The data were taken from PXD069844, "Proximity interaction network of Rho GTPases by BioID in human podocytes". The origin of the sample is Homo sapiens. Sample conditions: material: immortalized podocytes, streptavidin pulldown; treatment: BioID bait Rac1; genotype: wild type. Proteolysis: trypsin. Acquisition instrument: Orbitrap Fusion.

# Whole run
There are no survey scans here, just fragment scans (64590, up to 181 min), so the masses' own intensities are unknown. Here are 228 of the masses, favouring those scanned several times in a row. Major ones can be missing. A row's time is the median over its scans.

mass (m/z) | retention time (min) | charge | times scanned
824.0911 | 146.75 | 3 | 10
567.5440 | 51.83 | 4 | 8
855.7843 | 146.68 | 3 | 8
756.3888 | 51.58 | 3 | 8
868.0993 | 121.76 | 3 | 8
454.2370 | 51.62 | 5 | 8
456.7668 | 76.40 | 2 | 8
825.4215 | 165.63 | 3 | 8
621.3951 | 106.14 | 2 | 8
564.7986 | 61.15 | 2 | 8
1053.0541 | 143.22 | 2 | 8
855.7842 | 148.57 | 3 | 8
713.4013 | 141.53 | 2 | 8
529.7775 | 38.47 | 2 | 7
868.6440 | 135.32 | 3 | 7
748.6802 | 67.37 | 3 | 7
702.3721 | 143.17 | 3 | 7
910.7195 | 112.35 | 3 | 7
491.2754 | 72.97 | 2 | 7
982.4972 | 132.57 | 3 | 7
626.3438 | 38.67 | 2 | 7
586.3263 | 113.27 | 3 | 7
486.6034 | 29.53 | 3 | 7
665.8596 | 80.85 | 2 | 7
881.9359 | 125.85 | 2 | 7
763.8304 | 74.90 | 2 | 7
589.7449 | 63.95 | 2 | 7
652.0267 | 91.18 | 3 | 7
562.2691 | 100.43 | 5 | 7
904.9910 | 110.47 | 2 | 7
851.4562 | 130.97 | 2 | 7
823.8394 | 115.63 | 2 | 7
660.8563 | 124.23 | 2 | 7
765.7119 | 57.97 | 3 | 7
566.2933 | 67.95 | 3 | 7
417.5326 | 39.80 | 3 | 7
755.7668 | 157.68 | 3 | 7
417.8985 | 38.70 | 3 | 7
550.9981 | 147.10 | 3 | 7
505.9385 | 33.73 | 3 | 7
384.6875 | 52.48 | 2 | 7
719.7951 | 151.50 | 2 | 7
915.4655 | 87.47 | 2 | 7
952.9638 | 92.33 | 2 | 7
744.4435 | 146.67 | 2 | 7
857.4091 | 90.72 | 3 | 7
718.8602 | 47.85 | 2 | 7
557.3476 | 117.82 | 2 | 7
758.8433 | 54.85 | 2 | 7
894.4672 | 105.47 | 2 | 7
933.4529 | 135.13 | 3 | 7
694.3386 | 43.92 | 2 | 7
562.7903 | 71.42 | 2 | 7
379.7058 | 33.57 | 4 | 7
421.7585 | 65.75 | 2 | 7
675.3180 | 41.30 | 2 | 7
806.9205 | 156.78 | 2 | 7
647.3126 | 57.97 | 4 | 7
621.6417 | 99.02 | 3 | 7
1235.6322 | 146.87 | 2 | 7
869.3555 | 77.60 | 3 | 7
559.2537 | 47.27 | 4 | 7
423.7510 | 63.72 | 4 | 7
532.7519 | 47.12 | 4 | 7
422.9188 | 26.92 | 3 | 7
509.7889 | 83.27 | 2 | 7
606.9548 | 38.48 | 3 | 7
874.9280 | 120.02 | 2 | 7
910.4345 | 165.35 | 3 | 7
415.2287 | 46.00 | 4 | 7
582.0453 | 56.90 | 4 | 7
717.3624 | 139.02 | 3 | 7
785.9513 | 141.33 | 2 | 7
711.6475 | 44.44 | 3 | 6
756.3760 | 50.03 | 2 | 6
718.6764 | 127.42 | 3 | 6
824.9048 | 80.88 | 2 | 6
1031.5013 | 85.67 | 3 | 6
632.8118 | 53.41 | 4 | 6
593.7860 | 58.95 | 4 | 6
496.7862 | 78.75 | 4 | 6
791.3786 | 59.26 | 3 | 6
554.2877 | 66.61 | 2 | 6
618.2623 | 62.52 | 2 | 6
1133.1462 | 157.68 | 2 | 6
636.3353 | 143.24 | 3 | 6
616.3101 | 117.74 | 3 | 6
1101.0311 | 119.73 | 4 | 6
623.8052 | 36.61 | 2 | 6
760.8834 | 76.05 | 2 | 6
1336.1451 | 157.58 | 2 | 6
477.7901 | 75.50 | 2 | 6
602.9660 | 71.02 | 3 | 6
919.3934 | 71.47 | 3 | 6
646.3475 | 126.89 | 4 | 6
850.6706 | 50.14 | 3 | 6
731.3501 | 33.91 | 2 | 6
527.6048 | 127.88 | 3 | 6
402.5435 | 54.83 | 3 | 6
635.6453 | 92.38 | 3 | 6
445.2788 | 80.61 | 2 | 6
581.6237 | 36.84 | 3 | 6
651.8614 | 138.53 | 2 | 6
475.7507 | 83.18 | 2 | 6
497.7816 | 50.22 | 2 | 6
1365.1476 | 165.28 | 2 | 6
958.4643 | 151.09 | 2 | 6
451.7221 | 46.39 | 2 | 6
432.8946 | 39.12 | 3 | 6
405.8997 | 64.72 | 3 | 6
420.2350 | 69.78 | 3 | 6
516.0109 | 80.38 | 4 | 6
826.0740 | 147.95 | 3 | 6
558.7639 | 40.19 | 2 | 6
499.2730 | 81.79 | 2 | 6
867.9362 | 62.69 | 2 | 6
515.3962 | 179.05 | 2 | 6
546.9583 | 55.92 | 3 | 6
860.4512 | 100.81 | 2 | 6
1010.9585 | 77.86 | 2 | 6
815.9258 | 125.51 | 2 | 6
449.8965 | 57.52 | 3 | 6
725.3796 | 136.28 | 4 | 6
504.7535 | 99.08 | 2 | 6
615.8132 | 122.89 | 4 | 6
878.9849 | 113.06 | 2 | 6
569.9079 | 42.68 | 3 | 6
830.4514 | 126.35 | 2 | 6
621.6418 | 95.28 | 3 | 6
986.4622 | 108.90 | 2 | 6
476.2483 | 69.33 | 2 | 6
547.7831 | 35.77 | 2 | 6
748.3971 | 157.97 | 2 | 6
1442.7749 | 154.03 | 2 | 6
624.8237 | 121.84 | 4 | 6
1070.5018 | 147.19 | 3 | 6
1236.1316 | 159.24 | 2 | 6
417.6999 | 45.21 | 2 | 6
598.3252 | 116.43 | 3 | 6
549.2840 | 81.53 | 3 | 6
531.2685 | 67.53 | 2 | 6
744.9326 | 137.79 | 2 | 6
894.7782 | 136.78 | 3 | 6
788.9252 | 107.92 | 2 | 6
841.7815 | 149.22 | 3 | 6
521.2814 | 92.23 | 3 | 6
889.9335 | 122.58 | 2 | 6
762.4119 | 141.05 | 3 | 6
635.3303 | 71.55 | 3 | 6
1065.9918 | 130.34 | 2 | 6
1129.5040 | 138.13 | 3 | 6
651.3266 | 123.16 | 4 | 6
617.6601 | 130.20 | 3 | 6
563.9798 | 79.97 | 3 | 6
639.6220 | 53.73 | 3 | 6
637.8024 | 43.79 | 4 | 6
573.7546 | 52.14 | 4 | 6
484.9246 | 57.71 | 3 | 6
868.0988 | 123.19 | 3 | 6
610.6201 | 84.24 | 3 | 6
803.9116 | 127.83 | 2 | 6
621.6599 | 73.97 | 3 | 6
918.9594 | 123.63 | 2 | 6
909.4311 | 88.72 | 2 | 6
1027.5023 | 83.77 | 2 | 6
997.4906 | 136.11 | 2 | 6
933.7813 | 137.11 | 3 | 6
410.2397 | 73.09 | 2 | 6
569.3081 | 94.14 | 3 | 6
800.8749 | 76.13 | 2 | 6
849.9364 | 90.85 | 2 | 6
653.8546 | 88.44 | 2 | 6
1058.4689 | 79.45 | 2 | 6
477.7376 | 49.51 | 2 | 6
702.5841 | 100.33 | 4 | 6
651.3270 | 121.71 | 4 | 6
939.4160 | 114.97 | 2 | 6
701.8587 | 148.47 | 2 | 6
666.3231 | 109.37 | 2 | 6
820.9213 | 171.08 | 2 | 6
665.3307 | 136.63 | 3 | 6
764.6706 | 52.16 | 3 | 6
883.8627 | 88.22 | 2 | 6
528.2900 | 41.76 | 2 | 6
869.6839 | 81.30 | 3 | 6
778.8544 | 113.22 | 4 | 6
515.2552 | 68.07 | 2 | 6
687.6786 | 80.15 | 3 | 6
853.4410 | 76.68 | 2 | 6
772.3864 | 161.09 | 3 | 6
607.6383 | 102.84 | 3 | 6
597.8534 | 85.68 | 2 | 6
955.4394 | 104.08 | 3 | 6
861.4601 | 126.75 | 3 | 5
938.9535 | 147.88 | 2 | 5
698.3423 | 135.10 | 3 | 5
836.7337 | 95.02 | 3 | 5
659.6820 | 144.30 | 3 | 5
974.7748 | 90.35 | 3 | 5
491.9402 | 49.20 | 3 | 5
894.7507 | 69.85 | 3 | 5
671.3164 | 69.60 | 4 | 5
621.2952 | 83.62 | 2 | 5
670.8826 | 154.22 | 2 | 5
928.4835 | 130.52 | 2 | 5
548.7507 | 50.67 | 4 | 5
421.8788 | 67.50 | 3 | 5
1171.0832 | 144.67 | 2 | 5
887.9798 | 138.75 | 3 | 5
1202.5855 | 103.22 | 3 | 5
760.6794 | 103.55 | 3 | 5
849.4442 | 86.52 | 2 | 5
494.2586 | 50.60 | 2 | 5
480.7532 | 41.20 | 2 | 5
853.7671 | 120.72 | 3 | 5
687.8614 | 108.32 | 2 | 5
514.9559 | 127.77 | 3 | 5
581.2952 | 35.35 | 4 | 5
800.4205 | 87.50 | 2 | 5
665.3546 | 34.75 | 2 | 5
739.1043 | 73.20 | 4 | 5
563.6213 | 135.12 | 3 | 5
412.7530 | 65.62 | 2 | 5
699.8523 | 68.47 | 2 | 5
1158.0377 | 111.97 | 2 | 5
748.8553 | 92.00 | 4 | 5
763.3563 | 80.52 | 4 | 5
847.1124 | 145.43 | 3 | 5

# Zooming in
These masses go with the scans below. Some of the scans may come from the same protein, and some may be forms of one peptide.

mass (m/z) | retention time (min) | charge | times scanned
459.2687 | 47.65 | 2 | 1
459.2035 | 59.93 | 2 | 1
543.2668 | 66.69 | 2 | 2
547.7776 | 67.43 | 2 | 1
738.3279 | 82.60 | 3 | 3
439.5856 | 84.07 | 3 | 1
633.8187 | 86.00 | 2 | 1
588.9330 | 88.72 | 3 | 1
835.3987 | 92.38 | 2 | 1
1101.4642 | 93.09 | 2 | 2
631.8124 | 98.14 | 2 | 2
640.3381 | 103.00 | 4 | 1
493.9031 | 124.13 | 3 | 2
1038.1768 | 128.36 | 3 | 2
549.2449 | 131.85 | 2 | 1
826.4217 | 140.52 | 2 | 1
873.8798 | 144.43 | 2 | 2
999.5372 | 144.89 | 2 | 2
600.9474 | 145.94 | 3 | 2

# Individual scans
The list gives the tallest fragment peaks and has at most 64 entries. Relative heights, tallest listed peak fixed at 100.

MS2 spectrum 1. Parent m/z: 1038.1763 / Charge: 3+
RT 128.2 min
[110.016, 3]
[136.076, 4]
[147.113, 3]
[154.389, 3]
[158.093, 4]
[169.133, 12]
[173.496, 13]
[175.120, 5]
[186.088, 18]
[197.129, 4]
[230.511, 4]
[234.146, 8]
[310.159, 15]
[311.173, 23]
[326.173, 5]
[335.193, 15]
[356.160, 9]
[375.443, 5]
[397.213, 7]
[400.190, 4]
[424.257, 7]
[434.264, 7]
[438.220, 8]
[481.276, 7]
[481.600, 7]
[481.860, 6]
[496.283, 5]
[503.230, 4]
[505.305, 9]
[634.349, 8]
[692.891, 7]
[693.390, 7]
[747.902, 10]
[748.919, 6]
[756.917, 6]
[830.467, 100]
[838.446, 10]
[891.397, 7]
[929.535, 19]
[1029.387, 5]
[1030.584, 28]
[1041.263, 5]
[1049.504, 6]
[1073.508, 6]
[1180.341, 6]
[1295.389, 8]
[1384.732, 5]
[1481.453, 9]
Possible sequences: {"NASTFEDVTQVSSAYQK[Biotin]TVPVEAVTSK": "85%", "another sequence or form": "15%"}
Source protein: Src substrate cortactin (CTTN, Q14247)
Peak identities:
- Y immonium, 136.076
- y1, 147.113
- a2, 158.093
- int(VP-28), 169.133
- b2, 186.088
- int(VP), 197.129
- y2, 234.146
- int(PVE), 326.173
- y3, 335.193
- b4-18, 356.160
- int(PVEA), 397.213
- y4, 434.264
- int(PVEAV), 496.283
- b5-18, 503.230
- y5, 505.305
- y6, 634.349
- y11(2+), 692.891
- y11(2+) iso1, 693.390
- y12-18(2+), 747.902
- y12(2+), 756.917
- y8, 830.467
- y13(2+), 838.446
- y9, 929.535
- y10, 1030.584
- y11, 1384.732

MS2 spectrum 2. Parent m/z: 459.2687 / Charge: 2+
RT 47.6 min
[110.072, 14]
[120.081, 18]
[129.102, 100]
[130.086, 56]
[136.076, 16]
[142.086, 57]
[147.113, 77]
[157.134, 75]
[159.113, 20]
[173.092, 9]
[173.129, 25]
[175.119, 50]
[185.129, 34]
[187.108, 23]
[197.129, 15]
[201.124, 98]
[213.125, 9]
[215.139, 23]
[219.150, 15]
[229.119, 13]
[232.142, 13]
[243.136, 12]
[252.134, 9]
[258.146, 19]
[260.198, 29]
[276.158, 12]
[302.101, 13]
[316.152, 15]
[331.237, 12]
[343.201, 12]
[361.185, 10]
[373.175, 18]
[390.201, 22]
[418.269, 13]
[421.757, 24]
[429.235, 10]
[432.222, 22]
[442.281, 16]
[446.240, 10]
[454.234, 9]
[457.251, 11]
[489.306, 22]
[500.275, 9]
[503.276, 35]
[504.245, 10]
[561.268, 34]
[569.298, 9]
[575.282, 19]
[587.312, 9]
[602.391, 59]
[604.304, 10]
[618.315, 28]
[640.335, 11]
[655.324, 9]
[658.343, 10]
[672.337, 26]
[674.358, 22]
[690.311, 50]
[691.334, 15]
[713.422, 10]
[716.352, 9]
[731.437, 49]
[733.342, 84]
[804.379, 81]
Possible sequences: {"K[Carboxymethyl]ELASALK": "75%", "another sequence or form": "25%"}
Source protein: Annexin A2 (ANXA2, P07355) (or a close relative), if the peptide is right
Peak identities:
- y1-18, 129.102
- y1-17, 130.086
- y1, 147.113
- a1, 159.113
- y4-17(2+), 201.124
- y2, 260.198
- b2, 316.152
- y3, 331.237
- int(LASA), 343.201
- y4, 418.269
- b3, 429.235
- y5, 489.306
- b4, 500.275
- b5-18, 569.298
- b5, 587.312
- y6, 602.391
- b6-18, 640.335
- b6, 658.343
- y7-18, 713.422
- y7, 731.437

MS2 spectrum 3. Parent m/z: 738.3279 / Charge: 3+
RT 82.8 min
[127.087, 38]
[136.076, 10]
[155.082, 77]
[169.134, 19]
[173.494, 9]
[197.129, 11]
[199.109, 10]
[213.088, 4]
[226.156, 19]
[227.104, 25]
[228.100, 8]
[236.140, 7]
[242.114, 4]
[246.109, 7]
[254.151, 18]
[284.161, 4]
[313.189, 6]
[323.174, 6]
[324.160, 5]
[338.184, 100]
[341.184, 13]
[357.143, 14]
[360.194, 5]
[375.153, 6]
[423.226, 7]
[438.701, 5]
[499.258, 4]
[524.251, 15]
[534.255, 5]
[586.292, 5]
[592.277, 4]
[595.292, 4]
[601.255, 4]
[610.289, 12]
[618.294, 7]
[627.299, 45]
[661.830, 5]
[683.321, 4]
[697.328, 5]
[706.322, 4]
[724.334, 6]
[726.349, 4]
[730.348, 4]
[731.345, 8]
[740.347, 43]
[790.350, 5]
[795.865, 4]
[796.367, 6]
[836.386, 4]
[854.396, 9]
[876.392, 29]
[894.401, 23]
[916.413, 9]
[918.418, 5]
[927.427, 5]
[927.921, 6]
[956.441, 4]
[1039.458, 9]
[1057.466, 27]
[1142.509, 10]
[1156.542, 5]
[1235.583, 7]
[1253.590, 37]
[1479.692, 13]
Possible sequences: unidentified

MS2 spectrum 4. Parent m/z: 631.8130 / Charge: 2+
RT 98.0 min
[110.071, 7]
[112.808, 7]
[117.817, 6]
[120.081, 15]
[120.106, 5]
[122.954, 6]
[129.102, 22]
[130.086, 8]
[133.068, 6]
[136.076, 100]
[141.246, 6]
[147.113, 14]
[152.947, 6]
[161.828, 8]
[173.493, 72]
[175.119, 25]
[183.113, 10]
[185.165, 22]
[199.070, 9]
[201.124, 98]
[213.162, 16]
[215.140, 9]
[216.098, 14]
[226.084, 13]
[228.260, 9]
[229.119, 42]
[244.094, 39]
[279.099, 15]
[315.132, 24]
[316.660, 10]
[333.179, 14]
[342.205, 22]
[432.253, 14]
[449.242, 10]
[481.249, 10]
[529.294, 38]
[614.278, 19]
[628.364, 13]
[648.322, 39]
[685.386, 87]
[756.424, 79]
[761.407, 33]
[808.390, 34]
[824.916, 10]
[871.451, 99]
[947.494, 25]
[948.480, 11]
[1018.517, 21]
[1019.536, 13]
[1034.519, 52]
Possible sequences: {"DLYDAGVK[Biotin]R": "90%"}
Source protein: Annexin A2 (ANXA2, P07355) (or a close relative)
Peak identities:
- Y immonium, 136.076
- y1, 175.119
- a2, 201.124
- b2, 229.119
- int(DAG), 244.094
- int(YD), 279.099
- y2, 529.294
- y3, 628.364
- y4, 685.386
- y5, 756.424
- y6, 871.451
- y7, 1034.519

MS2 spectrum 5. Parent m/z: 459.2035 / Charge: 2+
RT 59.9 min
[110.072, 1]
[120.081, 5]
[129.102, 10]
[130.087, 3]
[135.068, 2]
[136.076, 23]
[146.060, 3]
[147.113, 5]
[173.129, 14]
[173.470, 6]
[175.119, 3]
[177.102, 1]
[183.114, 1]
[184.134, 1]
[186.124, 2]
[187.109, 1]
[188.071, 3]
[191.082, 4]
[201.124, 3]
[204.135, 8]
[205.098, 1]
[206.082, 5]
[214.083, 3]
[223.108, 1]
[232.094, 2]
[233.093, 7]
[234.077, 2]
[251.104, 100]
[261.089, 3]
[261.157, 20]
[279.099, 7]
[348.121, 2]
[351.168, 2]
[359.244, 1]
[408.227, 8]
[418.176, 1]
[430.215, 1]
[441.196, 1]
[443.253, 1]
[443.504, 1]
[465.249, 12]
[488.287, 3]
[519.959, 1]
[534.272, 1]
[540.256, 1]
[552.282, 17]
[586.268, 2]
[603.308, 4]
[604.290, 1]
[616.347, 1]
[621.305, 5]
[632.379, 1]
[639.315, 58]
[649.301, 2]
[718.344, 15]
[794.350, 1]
Possible sequences: {"DYSSGFGGK": "99%"}
Source protein: Src substrate cortactin (CTTN, Q14247)
Peak identities:
- F immonium, 120.081
- y1-18, 129.102
- y1-17, 130.087
- Y immonium, 136.076
- y1, 147.113
- int(GF-28), 177.102
- y2-18, 186.124
- y2-17, 187.109
- y2, 204.135
- int(GF), 205.098
- int(SSG-18), 214.083
- int(SSG), 232.094
- a2, 251.104
- b2-18, 261.089
- y3, 261.157
- b2, 279.099
- b3-18, 348.121
- y4, 408.227
- y5, 465.249
- y6-18, 534.272
- y6, 552.282
- y7-18, 621.305
- y7, 639.315

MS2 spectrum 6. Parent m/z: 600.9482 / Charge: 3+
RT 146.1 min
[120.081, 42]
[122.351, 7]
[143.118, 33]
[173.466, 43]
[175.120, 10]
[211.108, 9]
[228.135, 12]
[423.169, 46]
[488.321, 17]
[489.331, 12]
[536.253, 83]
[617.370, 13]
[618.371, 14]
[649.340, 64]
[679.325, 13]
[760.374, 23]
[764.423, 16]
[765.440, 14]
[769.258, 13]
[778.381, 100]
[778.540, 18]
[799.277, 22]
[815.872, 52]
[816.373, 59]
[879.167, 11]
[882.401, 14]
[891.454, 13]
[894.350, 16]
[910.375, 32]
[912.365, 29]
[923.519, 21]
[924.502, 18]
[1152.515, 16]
Possible sequences: {"GLGTDEDSLIEIIC[Carboxymethyl]SR + a sodium ion in place of a proton (+21.982 Da) (site open)": "90%"}
Source protein: Annexin A2 (ANXA2, P07355) (or a close relative)
Peak identities:
- a2, 143.118
- y1, 175.120
- b3, 228.135
- y3, 423.169
- y4, 536.253
- y5, 649.340
- y11(2+), 679.325
- y6-18, 760.374
- y6, 778.381
- y14(2+), 815.872
- y14(2+) iso1, 816.373
- y7, 891.454
- b9, 910.375
- b11, 1152.515

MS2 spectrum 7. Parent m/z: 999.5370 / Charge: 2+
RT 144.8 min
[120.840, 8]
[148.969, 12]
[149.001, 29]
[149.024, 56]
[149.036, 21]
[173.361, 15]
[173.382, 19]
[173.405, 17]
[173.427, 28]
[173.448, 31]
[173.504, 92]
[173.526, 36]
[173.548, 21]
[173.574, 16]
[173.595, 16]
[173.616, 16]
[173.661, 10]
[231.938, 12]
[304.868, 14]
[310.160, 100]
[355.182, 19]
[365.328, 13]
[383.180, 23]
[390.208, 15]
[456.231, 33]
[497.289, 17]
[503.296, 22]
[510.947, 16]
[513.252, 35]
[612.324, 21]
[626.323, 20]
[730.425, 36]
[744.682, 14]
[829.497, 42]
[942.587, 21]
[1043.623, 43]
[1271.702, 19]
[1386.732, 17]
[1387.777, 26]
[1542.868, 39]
Possible sequences: {"TK[Biotin]GVDEVTIVNILTNR": "90%"}
Source protein: Annexin A2 (ANXA2, P07355)
Peak identities:
- y3, 390.208
- b2, 456.231
- y4, 503.296
- b3, 513.252
- b4, 612.324
- b10-17(2+), 626.323
- y6, 730.425
- y7, 829.497
- y8, 942.587
- y9, 1043.623
- y14, 1542.868

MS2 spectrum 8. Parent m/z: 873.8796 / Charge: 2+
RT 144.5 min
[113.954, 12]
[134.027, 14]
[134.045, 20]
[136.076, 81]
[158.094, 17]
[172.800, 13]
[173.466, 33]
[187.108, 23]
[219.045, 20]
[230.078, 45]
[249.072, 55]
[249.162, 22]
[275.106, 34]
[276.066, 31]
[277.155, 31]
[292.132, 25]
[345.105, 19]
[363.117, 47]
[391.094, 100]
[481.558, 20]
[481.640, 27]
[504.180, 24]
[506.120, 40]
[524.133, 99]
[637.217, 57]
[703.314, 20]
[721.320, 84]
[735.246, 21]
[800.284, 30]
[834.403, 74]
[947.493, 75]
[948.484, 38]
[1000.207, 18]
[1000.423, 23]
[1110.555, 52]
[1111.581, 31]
Possible sequences: {"GDYQK[Carboxymethyl]ALLYLC[Carboxymethyl]GGDD": "65%", "another sequence or form": "35%"}
Source protein: Annexin A2 (ANXA2, P07355) (or a close relative), if the peptide is right
Peak identities:
- y1, 134.045
- Y immonium, 136.076
- int(C[Carboxymethyl]G), 219.045
- int(GGD), 230.078
- y2, 249.072
- int(LY-28), 249.162
- int(LC[Carboxymethyl]), 275.106
- int(C[Carboxymethyl]GG), 276.066
- int(LY), 277.155
- int(YQ), 292.132
- y4-18, 345.105
- y4, 363.117
- int(C[Carboxymethyl]GGD), 391.094
- y5-18, 506.120
- y5, 524.133
- y6, 637.217
- b6-18, 703.314
- b6, 721.320
- y7, 800.284
- b7, 834.403
- b8, 947.493
- b9, 1110.555

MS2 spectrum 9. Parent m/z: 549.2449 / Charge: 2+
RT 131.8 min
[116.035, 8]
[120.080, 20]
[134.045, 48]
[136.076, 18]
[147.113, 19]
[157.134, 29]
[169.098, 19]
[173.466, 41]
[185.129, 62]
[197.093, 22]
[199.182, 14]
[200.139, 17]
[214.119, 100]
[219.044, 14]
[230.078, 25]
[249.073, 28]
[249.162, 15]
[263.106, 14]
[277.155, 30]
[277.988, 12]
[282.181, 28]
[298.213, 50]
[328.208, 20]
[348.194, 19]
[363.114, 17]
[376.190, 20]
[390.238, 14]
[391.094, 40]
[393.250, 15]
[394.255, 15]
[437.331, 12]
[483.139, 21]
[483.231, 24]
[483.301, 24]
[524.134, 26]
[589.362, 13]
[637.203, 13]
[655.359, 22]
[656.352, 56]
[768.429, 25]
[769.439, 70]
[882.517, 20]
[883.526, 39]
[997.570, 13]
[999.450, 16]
Possible sequences: {"ALLYLC[Carboxymethyl]GGDD": "99%"}
Source protein: Annexin A2 (ANXA2, P07355) (or a close relative)
Peak identities:
- y1-18, 116.035
- y1, 134.045
- Y immonium, 136.076
- a2, 157.134
- b2, 185.129
- int(GGD), 230.078
- y2, 249.073
- b3, 298.213
- y4, 363.114
- int(LLY), 390.238
- int(C[Carboxymethyl]GGD), 391.094
- y5, 524.134

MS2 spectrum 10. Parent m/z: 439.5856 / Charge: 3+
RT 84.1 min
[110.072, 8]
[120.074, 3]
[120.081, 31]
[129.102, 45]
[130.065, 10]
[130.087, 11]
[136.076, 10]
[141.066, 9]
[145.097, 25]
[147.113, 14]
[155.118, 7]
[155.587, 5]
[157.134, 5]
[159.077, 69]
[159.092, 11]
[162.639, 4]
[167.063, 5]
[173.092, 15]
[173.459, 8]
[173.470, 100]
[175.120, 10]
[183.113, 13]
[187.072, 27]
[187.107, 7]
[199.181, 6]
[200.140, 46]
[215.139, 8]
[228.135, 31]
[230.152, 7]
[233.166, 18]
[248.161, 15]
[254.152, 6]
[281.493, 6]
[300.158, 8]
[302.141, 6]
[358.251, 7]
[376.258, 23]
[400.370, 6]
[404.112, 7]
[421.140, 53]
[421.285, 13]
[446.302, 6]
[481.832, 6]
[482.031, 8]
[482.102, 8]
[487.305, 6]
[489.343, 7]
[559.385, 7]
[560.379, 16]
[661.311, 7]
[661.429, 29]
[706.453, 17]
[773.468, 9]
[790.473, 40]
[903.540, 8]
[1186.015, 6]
Possible sequences: {"DALNIETAIKTK": "99%"}
Source protein: Annexin A2 (ANXA2, P07355) (or a close relative)
Peak identities:
- y1-18, 129.102
- y1-17, 130.087
- y1, 147.113
- a2, 159.077
- b2, 187.072
- y2-18, 230.152
- y2, 248.161
- b3, 300.158
- y3-18, 358.251
- y3, 376.258
- y4, 489.343
- y5, 560.379
- y6, 661.429
- y7, 790.473

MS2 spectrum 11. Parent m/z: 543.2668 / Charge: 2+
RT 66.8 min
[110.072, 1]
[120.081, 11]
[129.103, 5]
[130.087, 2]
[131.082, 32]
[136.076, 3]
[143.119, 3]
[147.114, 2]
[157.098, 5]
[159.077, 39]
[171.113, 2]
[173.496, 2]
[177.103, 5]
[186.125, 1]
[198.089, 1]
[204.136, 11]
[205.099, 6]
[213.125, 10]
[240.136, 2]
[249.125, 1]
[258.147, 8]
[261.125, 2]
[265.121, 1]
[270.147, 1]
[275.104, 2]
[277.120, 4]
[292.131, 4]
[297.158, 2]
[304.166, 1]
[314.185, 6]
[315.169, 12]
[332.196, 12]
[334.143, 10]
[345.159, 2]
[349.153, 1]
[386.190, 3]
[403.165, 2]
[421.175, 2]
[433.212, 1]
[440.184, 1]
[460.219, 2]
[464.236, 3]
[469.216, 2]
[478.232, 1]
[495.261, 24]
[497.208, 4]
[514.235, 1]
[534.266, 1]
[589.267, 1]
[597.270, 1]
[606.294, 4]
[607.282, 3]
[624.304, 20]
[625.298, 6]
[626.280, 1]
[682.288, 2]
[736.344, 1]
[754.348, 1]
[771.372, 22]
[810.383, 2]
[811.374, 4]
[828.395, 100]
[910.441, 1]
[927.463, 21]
Possible sequences: {"SAVGFEYQGK": "99%"}
Source protein: Src substrate cortactin (CTTN, Q14247)
Peak identities:
- F immonium, 120.081
- y1-18, 129.103
- y1-17, 130.087
- a2, 131.082
- Y immonium, 136.076
- int(AV-28), 143.119
- y1, 147.114
- int(VG), 157.098
- b2, 159.077
- int(AV), 171.113
- int(GF-28), 177.103
- y2-18, 186.125
- y2, 204.136
- int(GF), 205.099
- b3-18, 240.136
- int(FE-28), 249.125
- b3, 258.147
- int(FE), 277.120
- int(YQ), 292.131
- b4-18, 297.158
- int(VGF), 304.166
- y3-18, 314.185
- b4, 315.169
- y3, 332.196
- int(GFE), 334.143
- int(YQG), 349.153
- y6(2+), 386.190
- int(EYQ-18), 403.165
- int(EYQ), 421.175
- int(VGFE), 433.212
- int(FEY), 440.184
- y8(2+), 464.236
- y4-17, 478.232
- y4, 495.261
- int(GFEY), 497.208
- precursor-18(2+), 534.266
- y5-18, 606.294
- y5-17, 607.282
- y5, 624.304
- b7, 754.348
- y6, 771.372
- y7-18, 810.383
- y7-17, 811.374
- y7, 828.395
- y8-17, 910.441
- y8, 927.463

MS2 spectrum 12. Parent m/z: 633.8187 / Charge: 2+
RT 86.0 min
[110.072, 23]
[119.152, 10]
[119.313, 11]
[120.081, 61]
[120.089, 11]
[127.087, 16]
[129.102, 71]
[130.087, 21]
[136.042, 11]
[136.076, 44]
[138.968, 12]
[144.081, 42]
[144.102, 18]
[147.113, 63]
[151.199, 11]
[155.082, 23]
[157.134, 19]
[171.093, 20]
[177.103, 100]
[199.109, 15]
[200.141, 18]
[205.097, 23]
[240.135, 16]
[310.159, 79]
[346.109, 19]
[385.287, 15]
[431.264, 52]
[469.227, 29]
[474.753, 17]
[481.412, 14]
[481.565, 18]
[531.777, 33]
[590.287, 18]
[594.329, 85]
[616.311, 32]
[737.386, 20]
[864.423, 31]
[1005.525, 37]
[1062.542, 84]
Possible sequences: {"GFGGK[Biotin]YGVQK": "90%"}
Source protein: Src substrate cortactin (CTTN, Q14247)
Peak identities:
- F immonium, 120.081
- y1-18, 129.102
- y1-17, 130.087
- Y immonium, 136.076
- y1, 147.113
- a2, 177.103
- b2, 205.097
- y4, 431.264
- int(GGK[Biotin]), 469.227
- y6(2+), 474.753
- y8(2+), 531.777
- y5, 594.329
- y7, 1005.525
- y8, 1062.542

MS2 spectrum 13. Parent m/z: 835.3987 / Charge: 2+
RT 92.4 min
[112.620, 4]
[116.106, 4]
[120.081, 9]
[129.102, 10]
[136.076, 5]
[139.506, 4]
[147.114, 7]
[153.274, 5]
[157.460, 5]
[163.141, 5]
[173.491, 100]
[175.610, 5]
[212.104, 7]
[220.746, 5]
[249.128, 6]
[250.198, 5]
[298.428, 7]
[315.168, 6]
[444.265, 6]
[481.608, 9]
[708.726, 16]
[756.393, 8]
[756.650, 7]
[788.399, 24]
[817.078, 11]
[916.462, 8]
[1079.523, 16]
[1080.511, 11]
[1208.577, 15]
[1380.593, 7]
Against scan 11, the neutral mass is about 584.26 Da heavier. Shared peaks include scan 11's b4 and y1. Shifted by that mass: that scan's y2 to 788.399 (y5 here), y3 to 916.462 (y6 here), y4 to 1079.523 (y7 here), y5 to 1208.577 (y8 here).
Possible sequences: {"SAVGFEYQGK[Biotin]TEK": "85%", "another sequence or form": "15%"}
Source protein: Src substrate cortactin (CTTN, Q14247)
Peak identities:
- F immonium, 120.081
- y1-18, 129.102
- Y immonium, 136.076
- y1, 147.114
- b4, 315.168
- y5, 788.399
- y6, 916.462
- y7, 1079.523
- y8, 1208.577

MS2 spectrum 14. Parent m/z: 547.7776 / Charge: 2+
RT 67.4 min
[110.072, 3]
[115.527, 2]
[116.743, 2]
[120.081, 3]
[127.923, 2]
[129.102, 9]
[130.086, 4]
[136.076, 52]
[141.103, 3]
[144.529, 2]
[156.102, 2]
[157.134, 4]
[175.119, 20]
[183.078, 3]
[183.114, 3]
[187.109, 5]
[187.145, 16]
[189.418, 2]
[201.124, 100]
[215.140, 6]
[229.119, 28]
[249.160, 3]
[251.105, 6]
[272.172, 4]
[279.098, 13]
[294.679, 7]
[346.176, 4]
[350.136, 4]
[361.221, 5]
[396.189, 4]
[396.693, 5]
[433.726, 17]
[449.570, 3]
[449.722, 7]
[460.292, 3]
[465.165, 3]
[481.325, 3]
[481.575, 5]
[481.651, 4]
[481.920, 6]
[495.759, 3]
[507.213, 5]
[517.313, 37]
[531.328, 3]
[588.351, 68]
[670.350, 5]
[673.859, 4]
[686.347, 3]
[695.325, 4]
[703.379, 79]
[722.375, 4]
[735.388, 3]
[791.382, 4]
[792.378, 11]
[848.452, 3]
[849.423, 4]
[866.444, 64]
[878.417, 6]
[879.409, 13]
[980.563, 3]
Against scan 4, the neutral mass is about 168.07 Da lighter. Shared peaks include that scan's b2 and y1. Moved by the same mass: that scan's y2 to 361.221, y3 to 460.292, y4 to 517.313, y5 to 588.351, y6 to 703.379.
Possible sequences: {"DLYDAGVK[Carboxymethyl]R": "75%", "another sequence or form": "25%"}
Source protein: Annexin A2 (ANXA2, P07355) (or a close relative), if the peptide is right
Peak identities:
- Y immonium, 136.076
- y1, 175.119
- a2, 201.124
- b2, 229.119
- int(YD-28), 251.105
- int(YD), 279.098
- y5(2+), 294.679
- int(YDA), 350.136
- y2, 361.221
- y7(2+), 433.726
- y3, 460.292
- b4, 507.213
- y4, 517.313
- y5, 588.351
- y6-17, 686.347
- y6, 703.379
- y7-17, 849.423
- y7, 866.444

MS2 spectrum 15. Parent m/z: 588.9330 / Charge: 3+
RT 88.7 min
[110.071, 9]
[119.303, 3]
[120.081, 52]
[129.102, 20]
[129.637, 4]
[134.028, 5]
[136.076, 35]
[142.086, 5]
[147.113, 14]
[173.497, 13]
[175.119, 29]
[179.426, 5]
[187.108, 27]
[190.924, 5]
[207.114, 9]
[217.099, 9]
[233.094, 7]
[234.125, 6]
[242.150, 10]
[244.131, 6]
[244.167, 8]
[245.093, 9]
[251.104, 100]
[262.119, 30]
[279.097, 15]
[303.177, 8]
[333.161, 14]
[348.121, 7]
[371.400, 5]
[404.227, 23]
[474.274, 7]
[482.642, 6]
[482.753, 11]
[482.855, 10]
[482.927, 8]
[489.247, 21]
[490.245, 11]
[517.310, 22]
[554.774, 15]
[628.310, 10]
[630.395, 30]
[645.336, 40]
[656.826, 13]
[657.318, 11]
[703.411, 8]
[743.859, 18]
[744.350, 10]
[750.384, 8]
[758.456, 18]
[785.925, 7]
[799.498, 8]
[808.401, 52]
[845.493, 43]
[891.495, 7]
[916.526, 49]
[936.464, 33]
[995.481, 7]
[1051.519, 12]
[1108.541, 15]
Relative to scan 5, this peptide measures about 847.38 Da heavier. Shared peaks include scan 5's b2. Moved by the same mass: that scan's y2 to 1051.519 (y9 here), y3 to 1108.541 (y10 here).
Possible sequences: {"DYSSGFGGK[Carboxymethyl]YGVQADR": "75%", "another sequence or form": "25%"}
Source protein: Src substrate cortactin (CTTN, Q14247), if the peptide is right
Peak identities:
- F immonium, 120.081
- Y immonium, 136.076
- y1, 175.119
- int(GK[Carboxymethyl]), 244.131
- a2, 251.104
- int(GFG), 262.119
- b2, 279.097
- b3-18, 348.121
- y4, 489.247
- y10(2+), 554.774
- y11(2+), 628.310
- y6, 645.336
- y12(2+), 656.826
- y14(2+), 743.859
- y7, 808.401
- y9, 1051.519
- y10, 1108.541

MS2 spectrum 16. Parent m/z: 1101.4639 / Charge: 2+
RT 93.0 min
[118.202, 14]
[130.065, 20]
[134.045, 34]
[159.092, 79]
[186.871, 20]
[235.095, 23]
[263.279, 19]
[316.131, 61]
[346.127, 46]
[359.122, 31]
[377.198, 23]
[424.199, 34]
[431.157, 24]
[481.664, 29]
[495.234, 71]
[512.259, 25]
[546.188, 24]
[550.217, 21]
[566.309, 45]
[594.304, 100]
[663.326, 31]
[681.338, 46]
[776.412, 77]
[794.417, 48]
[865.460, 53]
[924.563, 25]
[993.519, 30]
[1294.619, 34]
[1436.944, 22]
Possible sequences: {"ASAGHAVSIAQDDAGADDWETD": "99%"}
Source protein: Src substrate cortactin (CTTN, Q14247)
Peak identities:
- y1, 134.045
- W immonium, 159.092
- y2, 235.095
- int(WE), 316.131
- y3-18, 346.127
- int(QDD), 359.122
- b5, 424.199
- int(DWE), 431.157
- b6, 495.234
- int(DDWE), 546.188
- y4, 550.217
- a7, 566.309
- b7, 594.304
- b8-18, 663.326
- b8, 681.338
- b9-18, 776.412
- b9, 794.417
- b10, 865.460
- b11, 993.519
- b14, 1294.619

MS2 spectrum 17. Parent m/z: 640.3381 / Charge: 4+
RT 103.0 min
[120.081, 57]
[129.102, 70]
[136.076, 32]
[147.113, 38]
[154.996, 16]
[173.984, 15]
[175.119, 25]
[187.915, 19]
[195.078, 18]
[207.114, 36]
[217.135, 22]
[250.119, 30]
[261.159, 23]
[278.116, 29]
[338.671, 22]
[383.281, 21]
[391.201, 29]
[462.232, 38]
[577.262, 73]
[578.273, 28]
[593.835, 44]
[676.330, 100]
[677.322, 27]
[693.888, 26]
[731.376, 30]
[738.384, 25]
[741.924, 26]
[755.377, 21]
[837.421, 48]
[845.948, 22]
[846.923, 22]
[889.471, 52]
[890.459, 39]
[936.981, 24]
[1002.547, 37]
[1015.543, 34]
Possible sequences: {"ILRPGGC[Carboxymethyl]LFLKEPVETAVDNNSK": "90%"}
Source protein: Anamorsin (CIAPIN1, Q6FI81)
Peak identities:
- F immonium, 120.081
- y1-18, 129.102
- y1, 147.113
- int(LF), 261.159
- y6(2+), 338.671
- b3, 383.281
- y4, 462.232
- y5, 577.262
- y6, 676.330
- b13(2+), 741.924
- b7, 755.377
- y15-17(2+), 837.421
- y15(2+), 845.948
- b9, 1015.543

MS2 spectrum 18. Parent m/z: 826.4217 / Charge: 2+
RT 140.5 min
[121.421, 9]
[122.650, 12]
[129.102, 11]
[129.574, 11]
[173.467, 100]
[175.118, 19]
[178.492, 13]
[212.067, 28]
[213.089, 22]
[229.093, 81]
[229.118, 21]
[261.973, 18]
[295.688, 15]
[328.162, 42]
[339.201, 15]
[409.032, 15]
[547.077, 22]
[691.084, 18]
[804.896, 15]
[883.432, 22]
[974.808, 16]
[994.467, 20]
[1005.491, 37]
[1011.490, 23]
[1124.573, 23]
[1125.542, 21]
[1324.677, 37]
Possible sequences: {"NNVSLLQSC[Carboxymethyl]IDLFK": "90%"}
Source protein: Sorting nexin-5 (SNX5, Q9Y5X3)
Peak identities:
- y1-18, 129.102
- b2-17, 212.067
- b2, 229.093
- int(ID), 229.118
- b3, 328.162
- y7, 883.432
- y8-17, 994.467
- y8, 1011.490
- y9, 1124.573
- y11, 1324.677

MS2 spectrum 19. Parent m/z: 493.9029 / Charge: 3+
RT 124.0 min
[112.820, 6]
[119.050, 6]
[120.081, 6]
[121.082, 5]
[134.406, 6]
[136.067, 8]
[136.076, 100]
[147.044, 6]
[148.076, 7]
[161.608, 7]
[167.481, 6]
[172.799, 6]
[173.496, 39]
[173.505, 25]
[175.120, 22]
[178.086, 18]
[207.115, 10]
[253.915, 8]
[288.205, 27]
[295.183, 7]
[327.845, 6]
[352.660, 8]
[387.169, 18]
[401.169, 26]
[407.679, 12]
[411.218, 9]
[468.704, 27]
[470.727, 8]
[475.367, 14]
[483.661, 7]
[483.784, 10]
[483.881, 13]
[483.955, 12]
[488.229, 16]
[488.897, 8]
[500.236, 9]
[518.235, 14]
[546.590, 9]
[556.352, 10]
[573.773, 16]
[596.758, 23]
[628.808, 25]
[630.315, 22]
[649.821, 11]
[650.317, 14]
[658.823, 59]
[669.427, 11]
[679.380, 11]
Possible sequences: {"YGLFPANYVELR + a calcium ion in place of two protons (+37.947 Da) (site open)": "90%"}
Source protein: Src substrate cortactin (CTTN, Q14247)
Peak identities:
- F immonium, 120.081
- Y immonium, 136.076
- y1, 175.120
- y2, 288.205
- y6-17(2+), 407.679
- precursor-17(3+), 488.229
- y8(2+), 500.236
- y9(2+), 573.773
- y10(2+), 630.315
- y11-18(2+), 649.821
- y11-17(2+), 650.317
- y11(2+), 658.823

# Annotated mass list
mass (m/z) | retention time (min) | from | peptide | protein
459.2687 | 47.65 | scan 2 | K[Carboxymethyl]ELASALK (uncertain) | ANXA2 (or a close relative), if the peptide is right
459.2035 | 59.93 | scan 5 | DYSSGFGGK | CTTN
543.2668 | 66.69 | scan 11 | SAVGFEYQGK | CTTN
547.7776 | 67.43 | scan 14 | DLYDAGVK[Carboxymethyl]R (uncertain) | ANXA2 (or a close relative), if the peptide is right
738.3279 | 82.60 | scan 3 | not assigned | -
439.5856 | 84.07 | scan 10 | DALNIETAIKTK | ANXA2 (or a close relative)
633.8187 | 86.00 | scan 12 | GFGGK[Biotin]YGVQK | CTTN
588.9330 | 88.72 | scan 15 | DYSSGFGGK[Carboxymethyl]YGVQADR (uncertain) | CTTN, if the peptide is right
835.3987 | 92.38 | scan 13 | SAVGFEYQGK[Biotin]TEK | CTTN
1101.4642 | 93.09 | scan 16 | ASAGHAVSIAQDDAGADDWETD | CTTN
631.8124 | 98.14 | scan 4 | DLYDAGVK[Biotin]R | ANXA2 (or a close relative)
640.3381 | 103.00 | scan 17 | ILRPGGC[Carboxymethyl]LFLKEPVETAVDNNSK | CIAPIN1
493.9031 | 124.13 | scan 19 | YGLFPANYVELR plus a calcium ion in place of two protons (+37.947 Da), site not determined | CTTN
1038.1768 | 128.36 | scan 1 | NASTFEDVTQVSSAYQK[Biotin]TVPVEAVTSK | CTTN
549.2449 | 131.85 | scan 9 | ALLYLC[Carboxymethyl]GGDD | ANXA2 (or a close relative)
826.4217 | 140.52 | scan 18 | NNVSLLQSC[Carboxymethyl]IDLFK | SNX5
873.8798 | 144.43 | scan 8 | GDYQK[Carboxymethyl]ALLYLC[Carboxymethyl]GGDD (uncertain) | ANXA2 (or a close relative), if the peptide is right
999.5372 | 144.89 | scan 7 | TK[Biotin]GVDEVTIVNILTNR | ANXA2
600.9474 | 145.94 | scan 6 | GLGTDEDSLIEIIC[Carboxymethyl]SR plus a sodium ion in place of a proton (+21.982 Da), site not determined | ANXA2 (or a close relative)

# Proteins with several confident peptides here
- Scans 1, 5, 11, 12, 13, 16 and 19: 7 peptides of Src substrate cortactin (CTTN, Q14247). These scans cover residues 4-25, 135-147, 153-161, 305-314, 320-346 and 538-549 of its 550 residues. Scan 15 may belong here too.
- Scans 4, 6, 7, 9 and 10: 5 peptides of Annexin A2 (ANXA2, P07355). These scans cover residues 38-63, 120-135, 197-205 and 330-339 of its 339 residues. 4 of the peptides could also come from a close relative. Scans 2, 8 and 14 may belong here too.